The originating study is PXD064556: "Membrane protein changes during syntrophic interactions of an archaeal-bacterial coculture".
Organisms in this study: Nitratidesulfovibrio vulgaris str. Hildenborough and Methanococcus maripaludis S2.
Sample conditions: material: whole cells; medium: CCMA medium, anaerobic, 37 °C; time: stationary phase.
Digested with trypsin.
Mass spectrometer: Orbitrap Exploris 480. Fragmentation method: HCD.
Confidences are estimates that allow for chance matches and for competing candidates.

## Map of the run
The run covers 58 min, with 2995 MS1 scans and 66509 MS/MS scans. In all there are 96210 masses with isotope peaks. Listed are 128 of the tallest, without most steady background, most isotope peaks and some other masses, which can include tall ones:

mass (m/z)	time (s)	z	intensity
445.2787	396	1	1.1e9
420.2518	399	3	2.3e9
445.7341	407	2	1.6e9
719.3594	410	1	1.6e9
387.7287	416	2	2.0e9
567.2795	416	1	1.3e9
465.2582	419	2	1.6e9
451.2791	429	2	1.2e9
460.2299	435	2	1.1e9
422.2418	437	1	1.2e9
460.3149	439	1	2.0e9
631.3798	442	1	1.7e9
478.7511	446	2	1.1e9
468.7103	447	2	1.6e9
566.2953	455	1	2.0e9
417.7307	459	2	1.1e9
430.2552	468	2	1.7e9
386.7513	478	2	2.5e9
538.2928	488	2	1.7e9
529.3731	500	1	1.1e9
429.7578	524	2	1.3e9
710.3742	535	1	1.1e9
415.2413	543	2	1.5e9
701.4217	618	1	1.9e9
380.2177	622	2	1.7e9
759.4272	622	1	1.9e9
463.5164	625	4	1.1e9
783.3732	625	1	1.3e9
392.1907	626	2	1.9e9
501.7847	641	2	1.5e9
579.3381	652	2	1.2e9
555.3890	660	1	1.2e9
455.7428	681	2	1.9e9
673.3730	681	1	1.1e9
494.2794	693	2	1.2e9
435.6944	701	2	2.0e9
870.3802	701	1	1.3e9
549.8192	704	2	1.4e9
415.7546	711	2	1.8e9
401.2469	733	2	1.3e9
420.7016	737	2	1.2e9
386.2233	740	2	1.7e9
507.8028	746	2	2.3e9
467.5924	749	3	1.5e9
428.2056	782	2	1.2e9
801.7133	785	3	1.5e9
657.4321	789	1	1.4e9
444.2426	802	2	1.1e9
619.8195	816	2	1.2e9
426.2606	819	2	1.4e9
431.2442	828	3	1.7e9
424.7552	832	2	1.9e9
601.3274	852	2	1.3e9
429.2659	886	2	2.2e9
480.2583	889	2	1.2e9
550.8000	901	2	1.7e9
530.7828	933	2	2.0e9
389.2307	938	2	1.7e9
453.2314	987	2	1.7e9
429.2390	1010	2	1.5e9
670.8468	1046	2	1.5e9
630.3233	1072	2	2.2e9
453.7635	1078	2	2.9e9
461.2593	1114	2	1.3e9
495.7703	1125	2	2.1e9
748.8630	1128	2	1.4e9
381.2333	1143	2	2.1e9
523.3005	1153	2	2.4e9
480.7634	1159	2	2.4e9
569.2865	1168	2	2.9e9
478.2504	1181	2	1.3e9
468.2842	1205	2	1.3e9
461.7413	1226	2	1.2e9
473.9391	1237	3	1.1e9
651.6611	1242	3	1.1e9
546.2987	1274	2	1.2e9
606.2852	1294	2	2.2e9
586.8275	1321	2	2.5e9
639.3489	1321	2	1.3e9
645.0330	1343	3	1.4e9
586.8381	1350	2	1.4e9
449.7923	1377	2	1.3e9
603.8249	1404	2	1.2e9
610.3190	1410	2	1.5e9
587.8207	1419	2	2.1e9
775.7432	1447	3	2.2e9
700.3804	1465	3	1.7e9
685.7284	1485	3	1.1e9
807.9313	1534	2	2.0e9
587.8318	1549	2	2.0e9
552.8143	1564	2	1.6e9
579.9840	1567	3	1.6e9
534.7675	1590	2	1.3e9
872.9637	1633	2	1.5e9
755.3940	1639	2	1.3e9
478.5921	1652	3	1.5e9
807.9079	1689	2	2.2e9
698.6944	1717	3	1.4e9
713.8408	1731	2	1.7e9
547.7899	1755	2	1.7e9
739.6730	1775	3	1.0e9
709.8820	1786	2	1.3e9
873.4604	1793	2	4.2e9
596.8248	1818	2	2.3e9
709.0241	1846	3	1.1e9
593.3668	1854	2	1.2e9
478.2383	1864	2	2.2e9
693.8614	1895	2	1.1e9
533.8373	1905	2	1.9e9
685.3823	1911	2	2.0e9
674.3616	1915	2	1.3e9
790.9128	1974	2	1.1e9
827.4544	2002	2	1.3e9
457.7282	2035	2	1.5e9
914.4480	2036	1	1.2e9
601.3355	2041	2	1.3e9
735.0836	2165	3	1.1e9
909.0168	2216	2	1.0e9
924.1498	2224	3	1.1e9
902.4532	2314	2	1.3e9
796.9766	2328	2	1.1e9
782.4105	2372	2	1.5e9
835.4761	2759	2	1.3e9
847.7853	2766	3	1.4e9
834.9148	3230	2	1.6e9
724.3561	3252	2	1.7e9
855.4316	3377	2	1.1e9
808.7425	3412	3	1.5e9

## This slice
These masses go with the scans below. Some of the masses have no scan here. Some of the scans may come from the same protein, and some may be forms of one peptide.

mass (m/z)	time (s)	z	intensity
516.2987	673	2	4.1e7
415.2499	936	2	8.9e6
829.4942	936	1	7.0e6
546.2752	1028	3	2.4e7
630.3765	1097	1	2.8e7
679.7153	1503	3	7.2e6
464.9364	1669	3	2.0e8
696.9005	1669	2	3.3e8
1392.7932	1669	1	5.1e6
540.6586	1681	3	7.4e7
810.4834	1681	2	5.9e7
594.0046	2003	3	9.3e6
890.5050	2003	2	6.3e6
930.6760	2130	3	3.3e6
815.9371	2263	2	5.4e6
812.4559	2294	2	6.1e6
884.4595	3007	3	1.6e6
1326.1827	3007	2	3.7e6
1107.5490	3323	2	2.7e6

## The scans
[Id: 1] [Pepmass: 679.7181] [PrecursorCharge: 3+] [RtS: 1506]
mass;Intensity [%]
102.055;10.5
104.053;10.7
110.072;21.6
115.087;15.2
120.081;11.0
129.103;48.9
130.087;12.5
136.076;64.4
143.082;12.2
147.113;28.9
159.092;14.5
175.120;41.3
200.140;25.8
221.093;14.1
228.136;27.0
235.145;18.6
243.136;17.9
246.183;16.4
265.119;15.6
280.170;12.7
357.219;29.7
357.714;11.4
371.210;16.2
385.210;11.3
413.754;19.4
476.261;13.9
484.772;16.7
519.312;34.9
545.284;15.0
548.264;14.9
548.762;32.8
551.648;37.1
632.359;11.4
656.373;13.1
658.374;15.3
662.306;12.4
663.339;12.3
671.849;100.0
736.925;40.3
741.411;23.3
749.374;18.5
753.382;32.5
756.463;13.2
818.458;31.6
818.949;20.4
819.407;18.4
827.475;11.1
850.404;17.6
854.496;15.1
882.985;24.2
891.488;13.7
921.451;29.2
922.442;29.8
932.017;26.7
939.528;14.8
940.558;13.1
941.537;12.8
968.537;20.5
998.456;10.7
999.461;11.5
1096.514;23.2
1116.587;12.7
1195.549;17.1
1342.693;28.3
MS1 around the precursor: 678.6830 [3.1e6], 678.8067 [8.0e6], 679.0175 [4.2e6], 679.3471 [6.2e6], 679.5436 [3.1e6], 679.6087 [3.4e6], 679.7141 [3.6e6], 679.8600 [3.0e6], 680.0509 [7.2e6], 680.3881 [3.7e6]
Putative IDs:
1. AALEYPRPLGLAPERVER, probability 90%
Protein: Alcohol dehydrogenase, iron-containing (DVU_2905, Q727F0, Nitratidesulfovibrio vulgaris)
Annotated peaks: 102.06 E immonium | 115.09 a2 | 136.08 Y immonium | 143.08 b2 | 175.12 y1 | 280.17 y4^2+ | 385.21 b4 | 632.36 y16^3+ | 736.93 y13-17^2+ | 818.46 y14-17^2+ | 891.49 y15^2+ | 932.02 b17^2+

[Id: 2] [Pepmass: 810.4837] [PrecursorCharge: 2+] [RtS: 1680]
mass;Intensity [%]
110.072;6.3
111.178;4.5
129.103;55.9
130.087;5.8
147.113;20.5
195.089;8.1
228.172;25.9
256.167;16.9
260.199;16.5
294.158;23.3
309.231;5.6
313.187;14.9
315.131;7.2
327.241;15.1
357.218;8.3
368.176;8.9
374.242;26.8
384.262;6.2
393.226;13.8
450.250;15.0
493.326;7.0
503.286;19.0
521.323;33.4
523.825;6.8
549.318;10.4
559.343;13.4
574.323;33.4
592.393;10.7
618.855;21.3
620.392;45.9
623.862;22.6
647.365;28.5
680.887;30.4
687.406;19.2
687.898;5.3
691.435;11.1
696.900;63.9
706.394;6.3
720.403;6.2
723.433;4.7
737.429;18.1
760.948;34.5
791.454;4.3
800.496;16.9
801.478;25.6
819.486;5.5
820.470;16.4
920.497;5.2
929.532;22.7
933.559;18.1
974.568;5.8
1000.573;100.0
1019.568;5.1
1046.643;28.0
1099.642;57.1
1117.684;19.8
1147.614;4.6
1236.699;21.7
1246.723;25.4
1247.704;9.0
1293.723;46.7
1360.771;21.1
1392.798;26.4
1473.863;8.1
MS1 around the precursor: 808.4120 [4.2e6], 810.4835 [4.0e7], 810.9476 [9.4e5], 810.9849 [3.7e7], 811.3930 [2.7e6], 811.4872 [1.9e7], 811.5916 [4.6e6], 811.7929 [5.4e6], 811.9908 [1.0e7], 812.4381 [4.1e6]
Putative IDs:
1. VKVGHVAELLAENLK, probability 99%
Protein: Iron-sulfur cluster-binding protein (DVU_3033, Q726S3, Nitratidesulfovibrio vulgaris)
Annotated peaks: 110.07 H immonium | 129.10 y1-18 | 130.09 y1-17 | 147.11 y1 | 195.09 GH internal | 228.17 b2 | 260.20 y2 | 294.16 VGH internal | 309.23 b3-18 | 315.13 AEN internal | 327.24 b3 | 357.22 y3-17 | 374.24 y3 | 384.26 b4 | 393.23 VGHV internal | 493.33 a5 | 503.29 y4 | 521.32 b5 | 523.83 b10^2+ | 559.34 b11^2+ | 574.32 y5 | 592.39 a6 | 618.86 y11^2+ | 620.39 b6 | 623.86 b12^2+ | 647.37 y12^2+ | 680.89 b13^2+ | 687.41 y6 | 687.90 y13-18^2+ | 691.44 b7 | 696.90 y13^2+ | 737.43 b14^2+ | 760.95 y14^2+ | 800.50 y7 | 801.48 p-18^2+ | 820.47 b8 | 929.53 y8 | 933.56 b9 | 1000.57 y9 | 1046.64 b10 | 1099.64 y10 | 1117.68 b11 | 1236.70 y11 | 1246.72 b12 | 1293.72 y12 | 1360.77 b13 | 1392.80 y13 | 1473.86 b14

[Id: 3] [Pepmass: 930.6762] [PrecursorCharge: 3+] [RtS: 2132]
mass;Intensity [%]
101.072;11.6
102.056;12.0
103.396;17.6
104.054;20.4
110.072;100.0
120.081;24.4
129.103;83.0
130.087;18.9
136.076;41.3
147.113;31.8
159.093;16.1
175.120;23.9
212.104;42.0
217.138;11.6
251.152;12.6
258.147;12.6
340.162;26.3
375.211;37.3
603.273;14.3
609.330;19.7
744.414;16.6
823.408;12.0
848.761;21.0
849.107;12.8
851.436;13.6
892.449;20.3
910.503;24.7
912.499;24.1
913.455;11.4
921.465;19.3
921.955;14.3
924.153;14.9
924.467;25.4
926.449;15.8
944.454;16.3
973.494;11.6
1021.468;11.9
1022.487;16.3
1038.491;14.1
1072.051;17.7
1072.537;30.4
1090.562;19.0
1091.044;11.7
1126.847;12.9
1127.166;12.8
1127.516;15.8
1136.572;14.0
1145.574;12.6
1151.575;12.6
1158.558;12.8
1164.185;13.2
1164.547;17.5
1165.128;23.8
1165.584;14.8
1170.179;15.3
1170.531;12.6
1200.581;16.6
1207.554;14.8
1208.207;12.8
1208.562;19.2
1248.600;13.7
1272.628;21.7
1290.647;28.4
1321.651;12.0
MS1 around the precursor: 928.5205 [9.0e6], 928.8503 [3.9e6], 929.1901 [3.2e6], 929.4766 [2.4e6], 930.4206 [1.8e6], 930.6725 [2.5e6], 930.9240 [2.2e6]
Putative IDs: unassigned

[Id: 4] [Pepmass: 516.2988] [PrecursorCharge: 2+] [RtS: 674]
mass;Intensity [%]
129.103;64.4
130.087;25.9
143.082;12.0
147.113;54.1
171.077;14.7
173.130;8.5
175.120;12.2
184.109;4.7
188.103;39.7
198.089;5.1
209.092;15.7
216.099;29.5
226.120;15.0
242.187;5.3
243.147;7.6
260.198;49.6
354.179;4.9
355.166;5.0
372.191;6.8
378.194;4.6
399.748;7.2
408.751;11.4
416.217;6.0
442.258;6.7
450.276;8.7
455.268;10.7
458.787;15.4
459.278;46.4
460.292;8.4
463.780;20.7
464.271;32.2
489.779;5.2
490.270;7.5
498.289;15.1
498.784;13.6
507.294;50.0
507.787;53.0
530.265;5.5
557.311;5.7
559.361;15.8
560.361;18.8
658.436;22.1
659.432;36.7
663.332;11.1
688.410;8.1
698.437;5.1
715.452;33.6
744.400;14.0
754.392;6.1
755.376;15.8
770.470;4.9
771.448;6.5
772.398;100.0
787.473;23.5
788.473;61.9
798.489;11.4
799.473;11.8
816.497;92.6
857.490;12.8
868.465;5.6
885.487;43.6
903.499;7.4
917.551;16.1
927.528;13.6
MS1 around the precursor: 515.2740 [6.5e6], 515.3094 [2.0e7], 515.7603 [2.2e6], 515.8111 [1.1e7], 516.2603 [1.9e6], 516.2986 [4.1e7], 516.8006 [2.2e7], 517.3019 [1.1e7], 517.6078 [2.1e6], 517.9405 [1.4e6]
Putative IDs:
1. NTTGRLELK, probability 99%
Protein: Large ribosomal subunit protein bL33 (rpmG, Q727D4, Nitratidesulfovibrio vulgaris)
Annotated peaks: 129.10 y1-18 | 130.09 y1-17 | 147.11 y1 | 188.10 a2 | 198.09 b2-18 | 216.10 b2 | 242.19 y2-18 | 260.20 y2 | 378.19 b7-17^2+ | 399.75 y7-18^2+ | 408.75 y7^2+ | 450.28 y8-18^2+ | 459.28 y8^2+ | 507.29 p-18^2+ | 507.79 p-17^2+ | 530.27 b5 | 658.44 y5 | 715.45 y6 | 744.40 a7 | 754.39 b7-18 | 755.38 b7-17 | 772.40 b7 | 798.49 y7-18 | 799.47 y7-17 | 816.50 y7 | 857.49 a8 | 868.47 b8-17 | 885.49 b8 | 917.55 y8
Probable co-eluting peptide: NKEVVTALR (2+), giving 175.12 y1 | 243.15 b2 | 372.19 b3 | 460.29 y4 | 559.36 y5 | 787.47 y7

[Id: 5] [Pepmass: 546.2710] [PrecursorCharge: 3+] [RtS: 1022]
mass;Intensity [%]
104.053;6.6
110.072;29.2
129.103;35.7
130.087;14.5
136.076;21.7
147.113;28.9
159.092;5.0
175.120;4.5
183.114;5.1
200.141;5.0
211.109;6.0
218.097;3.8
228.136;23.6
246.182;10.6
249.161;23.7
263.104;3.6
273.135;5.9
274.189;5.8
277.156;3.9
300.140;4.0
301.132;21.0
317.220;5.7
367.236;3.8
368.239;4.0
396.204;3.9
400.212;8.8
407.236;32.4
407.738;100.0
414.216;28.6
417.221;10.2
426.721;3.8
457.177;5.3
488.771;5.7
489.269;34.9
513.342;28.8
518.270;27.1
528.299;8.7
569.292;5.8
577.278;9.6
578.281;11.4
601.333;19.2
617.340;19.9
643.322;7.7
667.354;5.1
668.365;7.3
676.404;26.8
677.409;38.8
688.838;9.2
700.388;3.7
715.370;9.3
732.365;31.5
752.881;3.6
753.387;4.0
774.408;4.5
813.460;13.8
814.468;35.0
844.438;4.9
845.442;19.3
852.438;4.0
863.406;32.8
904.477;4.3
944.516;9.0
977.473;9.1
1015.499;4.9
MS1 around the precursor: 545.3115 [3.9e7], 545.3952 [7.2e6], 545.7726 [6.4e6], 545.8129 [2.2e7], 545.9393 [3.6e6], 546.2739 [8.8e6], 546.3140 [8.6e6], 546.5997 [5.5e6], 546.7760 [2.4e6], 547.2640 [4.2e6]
Putative IDs:
1. MKDFVYHNPTEVR picked at isotope +1, probability 90%
Protein: Alcohol dehydrogenase, iron-containing (DVU_2905, Q727F0, Nitratidesulfovibrio vulgaris)
Annotated peaks: 104.05 M immonium | 110.07 H immonium | 136.08 Y immonium | 175.12 y1 | 274.19 y2 | 426.72 y7^2+ | 601.33 y5 | 688.84 y11^2+ | 715.37 y6 | 752.88 y12^2+ | 753.39 y12^2+ M+1 | 852.44 y7 | 1015.50 y8

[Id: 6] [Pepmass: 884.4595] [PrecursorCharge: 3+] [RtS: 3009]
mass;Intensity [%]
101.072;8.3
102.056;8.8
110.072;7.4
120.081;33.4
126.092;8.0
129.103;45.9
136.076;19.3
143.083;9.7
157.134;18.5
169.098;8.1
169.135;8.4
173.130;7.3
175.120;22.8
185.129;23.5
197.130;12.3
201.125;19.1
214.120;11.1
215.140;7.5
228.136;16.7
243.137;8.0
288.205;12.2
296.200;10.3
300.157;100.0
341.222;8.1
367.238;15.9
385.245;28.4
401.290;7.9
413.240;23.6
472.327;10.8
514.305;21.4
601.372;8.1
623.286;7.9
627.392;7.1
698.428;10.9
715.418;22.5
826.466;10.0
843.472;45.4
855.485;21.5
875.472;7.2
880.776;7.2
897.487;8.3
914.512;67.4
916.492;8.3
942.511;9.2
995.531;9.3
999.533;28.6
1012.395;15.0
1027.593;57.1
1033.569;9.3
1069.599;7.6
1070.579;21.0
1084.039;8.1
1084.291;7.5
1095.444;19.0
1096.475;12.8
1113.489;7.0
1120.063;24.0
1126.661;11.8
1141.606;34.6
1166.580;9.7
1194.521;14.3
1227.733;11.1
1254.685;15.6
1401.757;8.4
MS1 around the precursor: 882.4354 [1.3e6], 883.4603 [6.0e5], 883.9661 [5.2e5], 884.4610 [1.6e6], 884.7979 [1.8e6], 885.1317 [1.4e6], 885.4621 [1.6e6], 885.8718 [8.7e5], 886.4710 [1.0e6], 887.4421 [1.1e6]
Putative IDs:
1. ALDIPGGTYFMEETVLAQNEALLR, probability 99%
Protein: Alcohol dehydrogenase, iron-containing (DVU_2905, Q727F0, Nitratidesulfovibrio vulgaris)
Annotated peaks: 101.07 Q immonium | 102.06 E immonium | 120.08 F immonium | 136.08 Y immonium | 157.13 a2 | 173.13 TV-28 internal | 175.12 y1 | 185.13 b2 | 201.13 TV internal | 288.21 y2 | 300.16 b3 | 385.25 a4 | 401.29 y3 | 413.24 b4 | 472.33 y4 | 514.31 y9^2+ | 601.37 y5 | 623.29 PGGTYF internal | 715.42 y6 | 843.47 y7 | 897.49 y8-17 | 914.51 y8 | 1027.59 y9 | 1120.06 y20^2+ | 1126.66 y10

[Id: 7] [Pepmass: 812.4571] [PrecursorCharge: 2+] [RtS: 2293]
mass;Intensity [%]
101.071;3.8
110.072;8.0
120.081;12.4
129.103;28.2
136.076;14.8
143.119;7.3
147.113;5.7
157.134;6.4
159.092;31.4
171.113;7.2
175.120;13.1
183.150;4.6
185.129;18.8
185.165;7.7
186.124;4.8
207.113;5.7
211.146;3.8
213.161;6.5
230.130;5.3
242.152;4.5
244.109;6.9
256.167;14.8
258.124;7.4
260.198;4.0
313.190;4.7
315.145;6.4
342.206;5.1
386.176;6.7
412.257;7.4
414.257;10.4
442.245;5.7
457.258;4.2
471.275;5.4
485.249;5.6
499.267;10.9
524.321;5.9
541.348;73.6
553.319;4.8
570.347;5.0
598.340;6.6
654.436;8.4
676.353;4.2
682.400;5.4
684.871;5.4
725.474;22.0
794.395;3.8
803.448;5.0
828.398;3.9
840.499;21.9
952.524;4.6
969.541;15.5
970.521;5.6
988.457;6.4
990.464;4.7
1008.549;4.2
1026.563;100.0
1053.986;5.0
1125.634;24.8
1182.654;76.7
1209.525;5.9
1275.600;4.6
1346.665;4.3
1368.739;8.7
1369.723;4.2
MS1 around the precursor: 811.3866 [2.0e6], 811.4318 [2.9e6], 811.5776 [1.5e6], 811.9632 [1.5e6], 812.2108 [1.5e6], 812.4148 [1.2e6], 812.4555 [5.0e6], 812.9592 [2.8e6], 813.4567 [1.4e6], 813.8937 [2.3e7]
Putative IDs:
1. LAAWGVGEDAIPGLVR, probability 90%
Protein: Alcohol dehydrogenase, iron-containing (DVU_2905, Q727F0, Nitratidesulfovibrio vulgaris)
Annotated peaks: 143.12 GL-28 internal | 157.13 a2 | 159.09 W immonium | 171.11 GL internal | 175.12 y1 | 183.15 IP-28 internal | 185.13 b2 | 185.17 LV-28 internal | 211.15 IP internal | 213.16 LV internal | 230.13 AW-28 internal | 244.11 WG internal | 256.17 b3 | 258.12 AW internal | 315.15 AWG internal | 442.25 b4 | 471.28 a5 | 499.27 b5 | 524.32 y5-17 | 541.35 y5 | 570.35 a6 | 598.34 b6 | 654.44 y6 | 676.35 y13-17^2+ | 684.87 y13^2+ | 725.47 y7 | 803.45 p-18^2+ | 840.50 y8 | 969.54 y9 | 1008.55 y10-18 | 1026.56 y10 | 1125.63 y11 | 1182.65 y12 | 1368.74 y13

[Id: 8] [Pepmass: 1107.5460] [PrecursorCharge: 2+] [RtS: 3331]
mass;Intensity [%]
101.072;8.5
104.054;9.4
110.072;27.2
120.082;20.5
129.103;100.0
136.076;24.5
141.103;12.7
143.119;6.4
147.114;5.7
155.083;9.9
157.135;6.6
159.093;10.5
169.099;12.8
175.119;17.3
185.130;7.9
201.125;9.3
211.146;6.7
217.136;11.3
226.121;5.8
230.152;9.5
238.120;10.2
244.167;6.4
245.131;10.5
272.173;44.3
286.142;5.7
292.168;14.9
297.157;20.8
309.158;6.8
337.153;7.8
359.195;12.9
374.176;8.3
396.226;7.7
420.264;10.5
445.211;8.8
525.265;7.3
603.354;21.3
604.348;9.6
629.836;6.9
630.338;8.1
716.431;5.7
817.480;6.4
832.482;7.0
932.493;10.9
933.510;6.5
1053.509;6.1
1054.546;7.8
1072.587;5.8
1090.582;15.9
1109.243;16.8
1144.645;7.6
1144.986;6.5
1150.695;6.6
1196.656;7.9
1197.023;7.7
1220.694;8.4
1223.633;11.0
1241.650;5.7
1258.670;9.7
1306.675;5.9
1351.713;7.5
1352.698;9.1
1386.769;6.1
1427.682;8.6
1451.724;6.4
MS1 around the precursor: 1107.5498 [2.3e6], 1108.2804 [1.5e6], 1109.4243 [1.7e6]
Putative IDs: no reliable match

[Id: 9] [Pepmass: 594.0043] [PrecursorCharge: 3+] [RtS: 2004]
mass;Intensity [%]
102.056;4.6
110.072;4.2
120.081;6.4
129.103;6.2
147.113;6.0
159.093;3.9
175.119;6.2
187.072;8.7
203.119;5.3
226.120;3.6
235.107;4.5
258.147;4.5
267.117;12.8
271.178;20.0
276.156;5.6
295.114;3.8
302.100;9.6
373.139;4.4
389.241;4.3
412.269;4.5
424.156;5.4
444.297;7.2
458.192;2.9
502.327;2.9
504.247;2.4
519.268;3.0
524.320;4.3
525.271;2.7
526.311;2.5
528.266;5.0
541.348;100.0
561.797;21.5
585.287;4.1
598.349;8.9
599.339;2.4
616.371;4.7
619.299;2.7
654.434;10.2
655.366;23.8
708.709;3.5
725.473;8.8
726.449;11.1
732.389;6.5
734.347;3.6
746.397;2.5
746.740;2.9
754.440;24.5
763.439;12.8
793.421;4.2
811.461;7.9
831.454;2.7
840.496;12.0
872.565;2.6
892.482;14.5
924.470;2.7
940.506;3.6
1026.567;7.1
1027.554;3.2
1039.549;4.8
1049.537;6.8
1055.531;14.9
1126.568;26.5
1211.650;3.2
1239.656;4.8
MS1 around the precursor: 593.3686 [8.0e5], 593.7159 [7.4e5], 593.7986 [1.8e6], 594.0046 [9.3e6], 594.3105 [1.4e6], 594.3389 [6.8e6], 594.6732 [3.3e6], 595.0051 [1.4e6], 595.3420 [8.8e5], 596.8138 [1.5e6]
Relative to scan 7, this peptide measures about 156.09 Da heavier. The peaks in common include that scan's y1, y5, y6, y7, y8 and y10. Moved by the same mass: that scan's b3 to 412.27 (b4 here), b4 to 598.35 (b5 here), b5 to 655.37 (b6 here), b6 to 754.44 (b7 here).
Putative IDs:
1. RLAAWGVGEDAIPGLVR, probability 99%
Protein: Alcohol dehydrogenase, iron-containing (DVU_2905, Q727F0, Nitratidesulfovibrio vulgaris)
Annotated peaks: 102.06 E immonium | 159.09 W immonium | 175.12 y1 | 187.07 GE internal | 271.18 y5^2+ | 302.10 GED internal | 373.14 GEDA internal | 412.27 b4 | 444.30 y4 | 519.27 b10-18^2+ | 524.32 y5-17 | 528.27 b10^2+ | 541.35 y5 | 598.35 b5 | 654.43 y6 | 655.37 b6 | 725.47 y7 | 726.45 a7 | 754.44 b7 | 811.46 b8 | 840.50 y8 | 940.51 b9 | 1026.57 y10 | 1055.53 b10 | 1126.57 b11 | 1239.66 b12
Probable co-eluting peptide: M(ox)FEFNLIEK (2+), giving 147.11 y1 | 276.16 y2 | 295.11 b2 | 389.24 y3 | 424.16 b3 | 502.33 y4 | 616.37 y5 | 763.44 y6 | 892.48 y7 | 1039.55 y8

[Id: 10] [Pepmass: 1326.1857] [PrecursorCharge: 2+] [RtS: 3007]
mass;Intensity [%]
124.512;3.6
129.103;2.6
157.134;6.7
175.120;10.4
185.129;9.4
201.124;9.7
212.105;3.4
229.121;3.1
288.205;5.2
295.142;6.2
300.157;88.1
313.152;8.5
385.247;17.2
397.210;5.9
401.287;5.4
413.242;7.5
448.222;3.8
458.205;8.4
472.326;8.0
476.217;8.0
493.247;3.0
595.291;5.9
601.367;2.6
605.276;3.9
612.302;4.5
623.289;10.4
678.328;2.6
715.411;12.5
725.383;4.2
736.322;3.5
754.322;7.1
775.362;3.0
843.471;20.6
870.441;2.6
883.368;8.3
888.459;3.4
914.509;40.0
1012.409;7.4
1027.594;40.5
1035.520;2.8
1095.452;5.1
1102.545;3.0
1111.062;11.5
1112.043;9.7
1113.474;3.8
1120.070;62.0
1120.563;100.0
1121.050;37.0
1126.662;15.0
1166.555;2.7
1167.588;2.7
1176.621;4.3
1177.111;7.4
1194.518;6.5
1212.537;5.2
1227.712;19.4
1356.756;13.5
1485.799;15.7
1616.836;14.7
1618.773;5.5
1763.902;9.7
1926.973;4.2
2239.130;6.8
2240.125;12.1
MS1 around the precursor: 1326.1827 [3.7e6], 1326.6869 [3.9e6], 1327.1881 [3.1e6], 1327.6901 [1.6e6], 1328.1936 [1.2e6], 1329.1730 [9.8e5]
Same neutral mass as scan 6, in a different charge state and at about the same time. Shared peaks include that scan's y4, y5, y6, y7, y8, y9, y10 and y20^2+.
Putative IDs:
1. ALDIPGGTYFMEETVLAQNEALLR, probability 99%
Protein: Alcohol dehydrogenase, iron-containing (DVU_2905, Q727F0, Nitratidesulfovibrio vulgaris)
Annotated peaks: 157.13 a2 | 175.12 y1 | 185.13 b2 | 201.12 TV internal | 212.11 PGG internal | 229.12 LD internal | 288.21 y2 | 300.16 b3 | 313.15 PGGT internal | 385.25 a4 | 401.29 y3 | 413.24 b4 | 472.33 y4 | 476.22 PGGTY internal | 601.37 y5 | 623.29 PGGTYF internal | 715.41 y6 | 725.38 b8 | 843.47 y7 | 870.44 b9-18 | 888.46 b9 | 914.51 y8 | 1027.59 y9 | 1035.52 b10 | 1111.06 y20-18^2+ | 1120.07 y20^2+ | 1120.56 y20^2+ M+1 | 1126.66 y10 | 1166.56 b11 | 1167.59 y21-18^2+ | 1227.71 y11 | 1356.76 y12 | 1485.80 y13 | 1616.84 y14 | 1763.90 y15 | 1926.97 y16 | 2239.13 y20 | 2240.13 y20 M+1

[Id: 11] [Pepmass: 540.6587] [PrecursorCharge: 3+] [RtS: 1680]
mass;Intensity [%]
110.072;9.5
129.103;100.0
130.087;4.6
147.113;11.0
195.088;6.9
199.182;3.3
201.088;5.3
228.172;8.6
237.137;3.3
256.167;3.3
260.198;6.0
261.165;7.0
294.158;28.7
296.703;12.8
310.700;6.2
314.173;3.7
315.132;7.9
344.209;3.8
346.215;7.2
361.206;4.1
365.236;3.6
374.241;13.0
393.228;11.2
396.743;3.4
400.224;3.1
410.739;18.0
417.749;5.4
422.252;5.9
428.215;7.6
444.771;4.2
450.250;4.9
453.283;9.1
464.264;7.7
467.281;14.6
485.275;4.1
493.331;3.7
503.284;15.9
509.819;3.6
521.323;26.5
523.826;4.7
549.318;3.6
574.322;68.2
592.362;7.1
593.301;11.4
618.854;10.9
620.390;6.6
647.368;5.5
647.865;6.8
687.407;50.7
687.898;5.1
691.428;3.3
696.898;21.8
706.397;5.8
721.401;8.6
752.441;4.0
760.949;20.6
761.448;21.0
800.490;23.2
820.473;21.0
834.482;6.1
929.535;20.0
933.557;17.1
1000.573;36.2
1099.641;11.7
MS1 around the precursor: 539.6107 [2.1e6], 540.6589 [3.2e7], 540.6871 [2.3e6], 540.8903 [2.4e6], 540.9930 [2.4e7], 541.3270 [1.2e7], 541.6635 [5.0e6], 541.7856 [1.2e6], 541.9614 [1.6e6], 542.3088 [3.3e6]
Same neutral mass as scan 2, in a different charge state and at about the same time. The peaks in common include scan 2's y7, y8, y9, y10, y11^2+, y12^2+, y13^2+ and y14^2+.
Putative IDs:
1. VKVGHVAELLAENLK, probability 99%
Protein: Iron-sulfur cluster-binding protein (DVU_3033, Q726S3, Nitratidesulfovibrio vulgaris)
Annotated peaks: 110.07 H immonium | 129.10 y1-18 | 130.09 y1-17 | 147.11 y1 | 195.09 GH internal | 201.09 AE internal | 228.17 b2 | 237.14 HV internal | 260.20 y2 | 261.17 b5^2+ | 294.16 VGH internal | 310.70 b6^2+ | 314.17 AEL internal | 315.13 AEN internal | 344.21 y6^2+ | 346.22 b7^2+ | 374.24 y3 | 393.23 VGHV internal | 410.74 b8^2+ | 422.25 KVGH internal | 428.22 LAEN internal | 467.28 b9^2+ | 485.28 y4-18 | 503.28 y4 | 521.32 b5 | 523.83 b10^2+ | 574.32 y5 | 618.85 y11^2+ | 620.39 b6 | 647.37 y12^2+ | 647.87 y12^2+ M+1 | 687.41 y6 | 687.90 y13-18^2+ | 691.43 b7 | 696.90 y13^2+ | 752.44 y14-17^2+ | 760.95 y14^2+ | 761.45 y14^2+ M+1 | 800.49 y7 | 820.47 b8 | 929.54 y8 | 933.56 b9 | 1000.57 y9 | 1099.64 y10

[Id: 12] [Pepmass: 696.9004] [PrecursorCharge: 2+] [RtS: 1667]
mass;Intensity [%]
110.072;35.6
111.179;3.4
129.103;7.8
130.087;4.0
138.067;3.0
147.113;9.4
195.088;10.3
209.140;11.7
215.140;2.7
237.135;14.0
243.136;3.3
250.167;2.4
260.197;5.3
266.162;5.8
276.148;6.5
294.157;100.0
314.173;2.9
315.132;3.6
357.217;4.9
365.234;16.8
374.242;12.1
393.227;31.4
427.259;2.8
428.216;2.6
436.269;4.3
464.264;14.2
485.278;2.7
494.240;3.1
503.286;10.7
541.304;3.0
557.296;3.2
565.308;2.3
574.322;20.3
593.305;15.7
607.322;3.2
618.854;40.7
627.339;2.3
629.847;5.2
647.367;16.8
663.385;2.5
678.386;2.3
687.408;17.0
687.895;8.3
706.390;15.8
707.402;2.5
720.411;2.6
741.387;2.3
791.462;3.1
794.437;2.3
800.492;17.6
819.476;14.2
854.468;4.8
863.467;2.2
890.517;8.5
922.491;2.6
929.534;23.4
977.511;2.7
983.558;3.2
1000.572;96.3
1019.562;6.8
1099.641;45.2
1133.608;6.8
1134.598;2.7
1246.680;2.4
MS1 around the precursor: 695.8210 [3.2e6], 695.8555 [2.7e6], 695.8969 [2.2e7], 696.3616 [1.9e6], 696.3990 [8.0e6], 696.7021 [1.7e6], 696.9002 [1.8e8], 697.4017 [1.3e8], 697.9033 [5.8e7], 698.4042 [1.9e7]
Against scan 2, this peptide measures about 227.17 Da lighter. The peaks in common include that scan's y5, y6, y7, y8, y9, y10, y11^2+ and y12^2+. Moved by the same mass: that scan's b5 to 294.16 (b3 here), b6 to 393.23 (b4 here), b7 to 464.26 (b5 here), b8 to 593.31 (b6 here), b9 to 706.39 (b7 here).
Putative IDs:
1. VGHVAELLAENLK, probability 99%
Protein: Iron-sulfur cluster-binding protein (DVU_3033, Q726S3, Nitratidesulfovibrio vulgaris)
Annotated peaks: 110.07 H immonium | 129.10 a2 | 130.09 y1-17 | 147.11 y1 | 195.09 GH internal | 209.14 HV-28 internal | 215.14 EL-28 internal | 237.14 HV internal | 243.14 EL internal | 260.20 y2 | 266.16 a3 | 276.15 b3-18 | 294.16 b3 | 314.17 AEL internal | 315.13 AEN internal | 357.22 y3-17 | 365.23 a4 | 374.24 y3 | 393.23 b4 | 427.26 AELL internal | 428.22 LAEN internal | 436.27 a5 | 464.26 b5 | 485.28 y4-18 | 503.29 y4 | 557.30 y5-17 | 565.31 a6 | 574.32 y5 | 593.31 b6 | 618.85 y11^2+ | 647.37 y12^2+ | 687.41 y6 | 687.90 p-18^2+ | 706.39 b7 | 800.49 y7 | 819.48 b8 | 890.52 b9 | 929.53 y8 | 1000.57 y9 | 1019.56 b10 | 1099.64 y10 | 1133.61 b11 | 1246.68 b12

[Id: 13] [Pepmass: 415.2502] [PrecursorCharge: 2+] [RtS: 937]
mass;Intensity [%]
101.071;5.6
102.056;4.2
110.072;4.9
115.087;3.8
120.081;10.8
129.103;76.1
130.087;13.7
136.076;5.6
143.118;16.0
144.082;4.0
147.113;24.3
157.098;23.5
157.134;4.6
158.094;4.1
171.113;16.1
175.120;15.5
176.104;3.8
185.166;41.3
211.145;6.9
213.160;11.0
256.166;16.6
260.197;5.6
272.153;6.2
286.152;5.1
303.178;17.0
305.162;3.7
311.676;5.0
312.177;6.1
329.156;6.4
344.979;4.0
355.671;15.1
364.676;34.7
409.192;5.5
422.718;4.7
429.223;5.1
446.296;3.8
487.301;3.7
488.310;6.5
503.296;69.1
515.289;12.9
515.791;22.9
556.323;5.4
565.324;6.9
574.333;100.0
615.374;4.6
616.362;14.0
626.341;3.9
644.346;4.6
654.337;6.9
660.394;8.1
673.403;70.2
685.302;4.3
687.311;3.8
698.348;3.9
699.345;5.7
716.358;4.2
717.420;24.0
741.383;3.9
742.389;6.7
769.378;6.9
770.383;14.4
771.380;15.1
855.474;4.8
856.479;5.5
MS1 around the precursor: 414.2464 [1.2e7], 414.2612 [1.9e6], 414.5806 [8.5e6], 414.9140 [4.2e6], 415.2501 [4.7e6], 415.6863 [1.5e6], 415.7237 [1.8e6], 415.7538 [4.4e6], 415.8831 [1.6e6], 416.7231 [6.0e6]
Putative IDs:
1. GVVASLGAR, probability 99%
Protein: Alcohol dehydrogenase, iron-containing (DVU_2905, Q727F0, Nitratidesulfovibrio vulgaris)
Annotated peaks: 129.10 a2 | 143.12 VA-28 internal | 157.10 b2 | 158.09 y1-17 | 171.11 VA internal | 175.12 y1 | 256.17 b3 | 286.15 y3-17 | 303.18 y3 | 503.30 y5 | 556.32 y6-18 | 574.33 y6 | 673.40 y7

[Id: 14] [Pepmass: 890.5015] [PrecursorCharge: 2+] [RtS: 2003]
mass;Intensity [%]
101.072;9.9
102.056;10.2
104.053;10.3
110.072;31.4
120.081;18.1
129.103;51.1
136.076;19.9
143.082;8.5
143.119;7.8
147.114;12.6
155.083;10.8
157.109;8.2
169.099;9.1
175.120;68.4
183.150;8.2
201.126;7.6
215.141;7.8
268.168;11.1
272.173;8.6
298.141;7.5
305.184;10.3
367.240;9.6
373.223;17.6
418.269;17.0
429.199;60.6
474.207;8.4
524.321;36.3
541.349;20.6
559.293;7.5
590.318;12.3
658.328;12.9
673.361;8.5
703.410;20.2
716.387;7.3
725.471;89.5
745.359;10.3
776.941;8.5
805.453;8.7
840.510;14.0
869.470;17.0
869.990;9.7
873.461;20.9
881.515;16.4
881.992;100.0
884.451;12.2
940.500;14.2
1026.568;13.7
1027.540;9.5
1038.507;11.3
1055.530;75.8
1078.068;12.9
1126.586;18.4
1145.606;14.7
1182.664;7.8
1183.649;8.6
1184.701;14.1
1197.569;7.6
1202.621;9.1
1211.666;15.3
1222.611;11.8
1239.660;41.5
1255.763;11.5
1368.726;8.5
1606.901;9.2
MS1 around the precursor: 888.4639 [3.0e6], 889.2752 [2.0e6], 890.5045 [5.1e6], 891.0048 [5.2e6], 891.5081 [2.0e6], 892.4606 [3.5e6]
The same neutral mass as scan 9, at another charge and at about the same time. The peaks in common include that scan's b10, b11, b12, y1, y5, y7, y8 and y10.
Putative IDs:
1. RLAAWGVGEDAIPGLVR, probability 99%
Protein: Alcohol dehydrogenase, iron-containing (DVU_2905, Q727F0, Nitratidesulfovibrio vulgaris)
Annotated peaks: 102.06 E immonium | 143.08 AA internal | 155.08 PG internal | 157.11 y1-18 | 175.12 y1 | 268.17 IPG internal | 429.20 EDAI internal | 524.32 y5-17 | 541.35 y5 | 725.47 y7 | 840.51 y8 | 881.99 p-17^2+ | 940.50 b9 | 1026.57 y10 | 1027.54 a10 | 1038.51 b10-17 | 1055.53 b10 | 1126.59 b11 | 1182.66 y12 | 1211.67 a12 | 1222.61 b12-17 | 1239.66 b12 | 1368.73 y13

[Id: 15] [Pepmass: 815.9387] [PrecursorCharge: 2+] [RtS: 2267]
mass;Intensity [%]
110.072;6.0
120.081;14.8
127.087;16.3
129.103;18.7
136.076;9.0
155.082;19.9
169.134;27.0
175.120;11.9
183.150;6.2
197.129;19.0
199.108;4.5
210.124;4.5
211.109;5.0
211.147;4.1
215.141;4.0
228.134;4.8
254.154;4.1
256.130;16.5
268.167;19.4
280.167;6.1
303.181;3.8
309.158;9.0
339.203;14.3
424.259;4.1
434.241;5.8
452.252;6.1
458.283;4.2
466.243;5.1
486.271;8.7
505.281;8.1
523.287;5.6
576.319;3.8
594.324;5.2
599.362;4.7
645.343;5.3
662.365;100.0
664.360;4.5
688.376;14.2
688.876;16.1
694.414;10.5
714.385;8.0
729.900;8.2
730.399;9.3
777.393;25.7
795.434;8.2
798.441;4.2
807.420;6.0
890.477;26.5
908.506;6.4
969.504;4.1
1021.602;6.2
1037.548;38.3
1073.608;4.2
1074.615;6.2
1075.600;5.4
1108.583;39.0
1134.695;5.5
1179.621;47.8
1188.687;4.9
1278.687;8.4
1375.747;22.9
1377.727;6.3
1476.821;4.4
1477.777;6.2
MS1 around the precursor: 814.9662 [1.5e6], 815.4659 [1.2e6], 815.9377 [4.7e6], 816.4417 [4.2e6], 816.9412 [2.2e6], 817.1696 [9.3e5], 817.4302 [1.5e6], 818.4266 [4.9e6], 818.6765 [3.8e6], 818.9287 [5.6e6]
Putative IDs:
1. GPTPVAAFLDPVYQR, probability 99%
Protein: Alcohol dehydrogenase, iron-containing (DVU_2905, Q727F0, Nitratidesulfovibrio vulgaris)
Annotated peaks: 120.08 F immonium | 127.09 a2 | 136.08 Y immonium | 155.08 b2 | 169.13 PV-28 internal | 175.12 y1 | 197.13 PV internal | 199.11 PT internal | 228.13 a3 | 256.13 b3 | 268.17 PVA internal | 303.18 y2 | 339.20 PVAA internal | 424.26 a5 | 434.24 b5-18 | 452.25 b5 | 466.24 y3 | 486.27 PVAAF internal | 505.28 b6-18 | 523.29 b6 | 576.32 b7-18 | 594.32 b7 | 599.36 PVAAFL internal | 645.34 y5-17 | 662.37 y5 | 688.38 y12^2+ | 688.88 y12^2+ M+1 | 729.90 y13-18^2+ | 730.40 y13-18^2+ M+1 | 777.39 y6 | 807.42 p-17^2+ | 890.48 y7 | 969.50 b10 | 1037.55 y8 | 1108.58 y9 | 1179.62 y10 | 1278.69 y11 | 1375.75 y12

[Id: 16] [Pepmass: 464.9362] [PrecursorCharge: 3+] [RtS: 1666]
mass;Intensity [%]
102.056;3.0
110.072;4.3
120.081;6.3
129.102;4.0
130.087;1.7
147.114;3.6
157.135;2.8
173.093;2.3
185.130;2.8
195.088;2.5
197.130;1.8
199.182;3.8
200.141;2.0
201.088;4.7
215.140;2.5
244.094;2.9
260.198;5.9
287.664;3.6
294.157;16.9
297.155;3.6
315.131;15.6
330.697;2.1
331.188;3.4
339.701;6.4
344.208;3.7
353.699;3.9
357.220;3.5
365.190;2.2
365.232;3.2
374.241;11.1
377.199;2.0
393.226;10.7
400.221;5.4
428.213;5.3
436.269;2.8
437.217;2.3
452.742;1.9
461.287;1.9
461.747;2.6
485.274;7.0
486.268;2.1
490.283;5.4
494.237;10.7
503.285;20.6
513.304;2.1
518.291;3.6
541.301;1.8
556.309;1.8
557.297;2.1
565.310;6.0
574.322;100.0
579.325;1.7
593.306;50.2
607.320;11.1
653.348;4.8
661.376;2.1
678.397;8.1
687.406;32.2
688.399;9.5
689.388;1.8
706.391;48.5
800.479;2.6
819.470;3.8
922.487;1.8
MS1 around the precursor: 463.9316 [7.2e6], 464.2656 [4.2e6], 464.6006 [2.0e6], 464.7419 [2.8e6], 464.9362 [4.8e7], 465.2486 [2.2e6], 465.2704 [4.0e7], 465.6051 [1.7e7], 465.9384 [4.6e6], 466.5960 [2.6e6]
The same neutral mass as scan 12, in a different charge state and at about the same time. Recurring here: scan 12's b7, b8, y1, y2, y3, y4, y5 and y6.
Putative IDs:
1. VGHVAELLAENLK, probability 99%
Protein: Iron-sulfur cluster-binding protein (DVU_3033, Q726S3, Nitratidesulfovibrio vulgaris)
Annotated peaks: 102.06 E immonium | 110.07 H immonium | 129.10 a2 | 130.09 y1-17 | 147.11 y1 | 157.14 LA-28 internal | 173.09 AE-28 internal | 185.13 LA internal | 195.09 GH internal | 201.09 AE internal | 244.09 EN internal | 260.20 y2 | 287.66 y5^2+ | 294.16 b3 | 297.16 b6^2+ | 315.13 AEN internal | 344.21 y6^2+ | 353.70 b7^2+ | 365.23 a4 | 374.24 y3 | 393.23 b4 | 428.21 LAEN internal | 437.22 HVAE internal | 485.27 y4-18 | 503.29 y4 | 556.31 y5-18 | 557.30 y5-17 | 565.31 a6 | 574.32 y5 | 593.31 b6 | 678.40 a7 | 687.41 y6 | 706.39 b7 | 819.47 b8

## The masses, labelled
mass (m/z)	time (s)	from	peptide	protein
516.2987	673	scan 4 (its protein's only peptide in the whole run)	NTTGRLELK	rpmG (rests on one peptide)
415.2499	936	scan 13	GVVASLGAR	Alcohol dehydrogenase, iron-containing (Q727F0)
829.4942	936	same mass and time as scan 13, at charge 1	GVVASLGAR	Alcohol dehydrogenase, iron-containing (Q727F0)
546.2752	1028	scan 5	MKDFVYHNPTEVR picked at isotope +1	Alcohol dehydrogenase, iron-containing (Q727F0)
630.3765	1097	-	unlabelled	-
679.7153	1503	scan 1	AALEYPRPLGLAPERVER	Alcohol dehydrogenase, iron-containing (Q727F0)
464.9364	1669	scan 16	VGHVAELLAENLK	Iron-sulfur cluster-binding protein (Q726S3)
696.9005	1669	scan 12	VGHVAELLAENLK	Iron-sulfur cluster-binding protein (Q726S3)
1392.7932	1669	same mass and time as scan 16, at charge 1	VGHVAELLAENLK	Iron-sulfur cluster-binding protein (Q726S3)
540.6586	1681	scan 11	VKVGHVAELLAENLK	Iron-sulfur cluster-binding protein (Q726S3)
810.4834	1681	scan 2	VKVGHVAELLAENLK	Iron-sulfur cluster-binding protein (Q726S3)
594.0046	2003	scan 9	RLAAWGVGEDAIPGLVR	Alcohol dehydrogenase, iron-containing (Q727F0)
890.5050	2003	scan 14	RLAAWGVGEDAIPGLVR	Alcohol dehydrogenase, iron-containing (Q727F0)
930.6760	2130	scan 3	unlabelled	-
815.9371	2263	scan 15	GPTPVAAFLDPVYQR	Alcohol dehydrogenase, iron-containing (Q727F0)
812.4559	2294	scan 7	LAAWGVGEDAIPGLVR	Alcohol dehydrogenase, iron-containing (Q727F0)
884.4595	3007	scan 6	ALDIPGGTYFMEETVLAQNEALLR	Alcohol dehydrogenase, iron-containing (Q727F0)
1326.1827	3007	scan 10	ALDIPGGTYFMEETVLAQNEALLR	Alcohol dehydrogenase, iron-containing (Q727F0)
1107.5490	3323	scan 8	unlabelled	-

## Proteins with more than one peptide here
- Scans 1, 5, 6, 7, 9, 10, 13, 14 and 15: 7 peptides of Alcohol dehydrogenase, iron-containing (DVU_2905, Q727F0, Nitratidesulfovibrio vulgaris). These scans cover residues 1-13, 17-25, 166-180, 213-236 and 352-386 of its 392 residues.
- Scans 2, 11, 12 and 16: 2 peptides of Iron-sulfur cluster-binding protein (DVU_3033, Q726S3, Nitratidesulfovibrio vulgaris). These scans cover residues 703-717 of its 717 residues.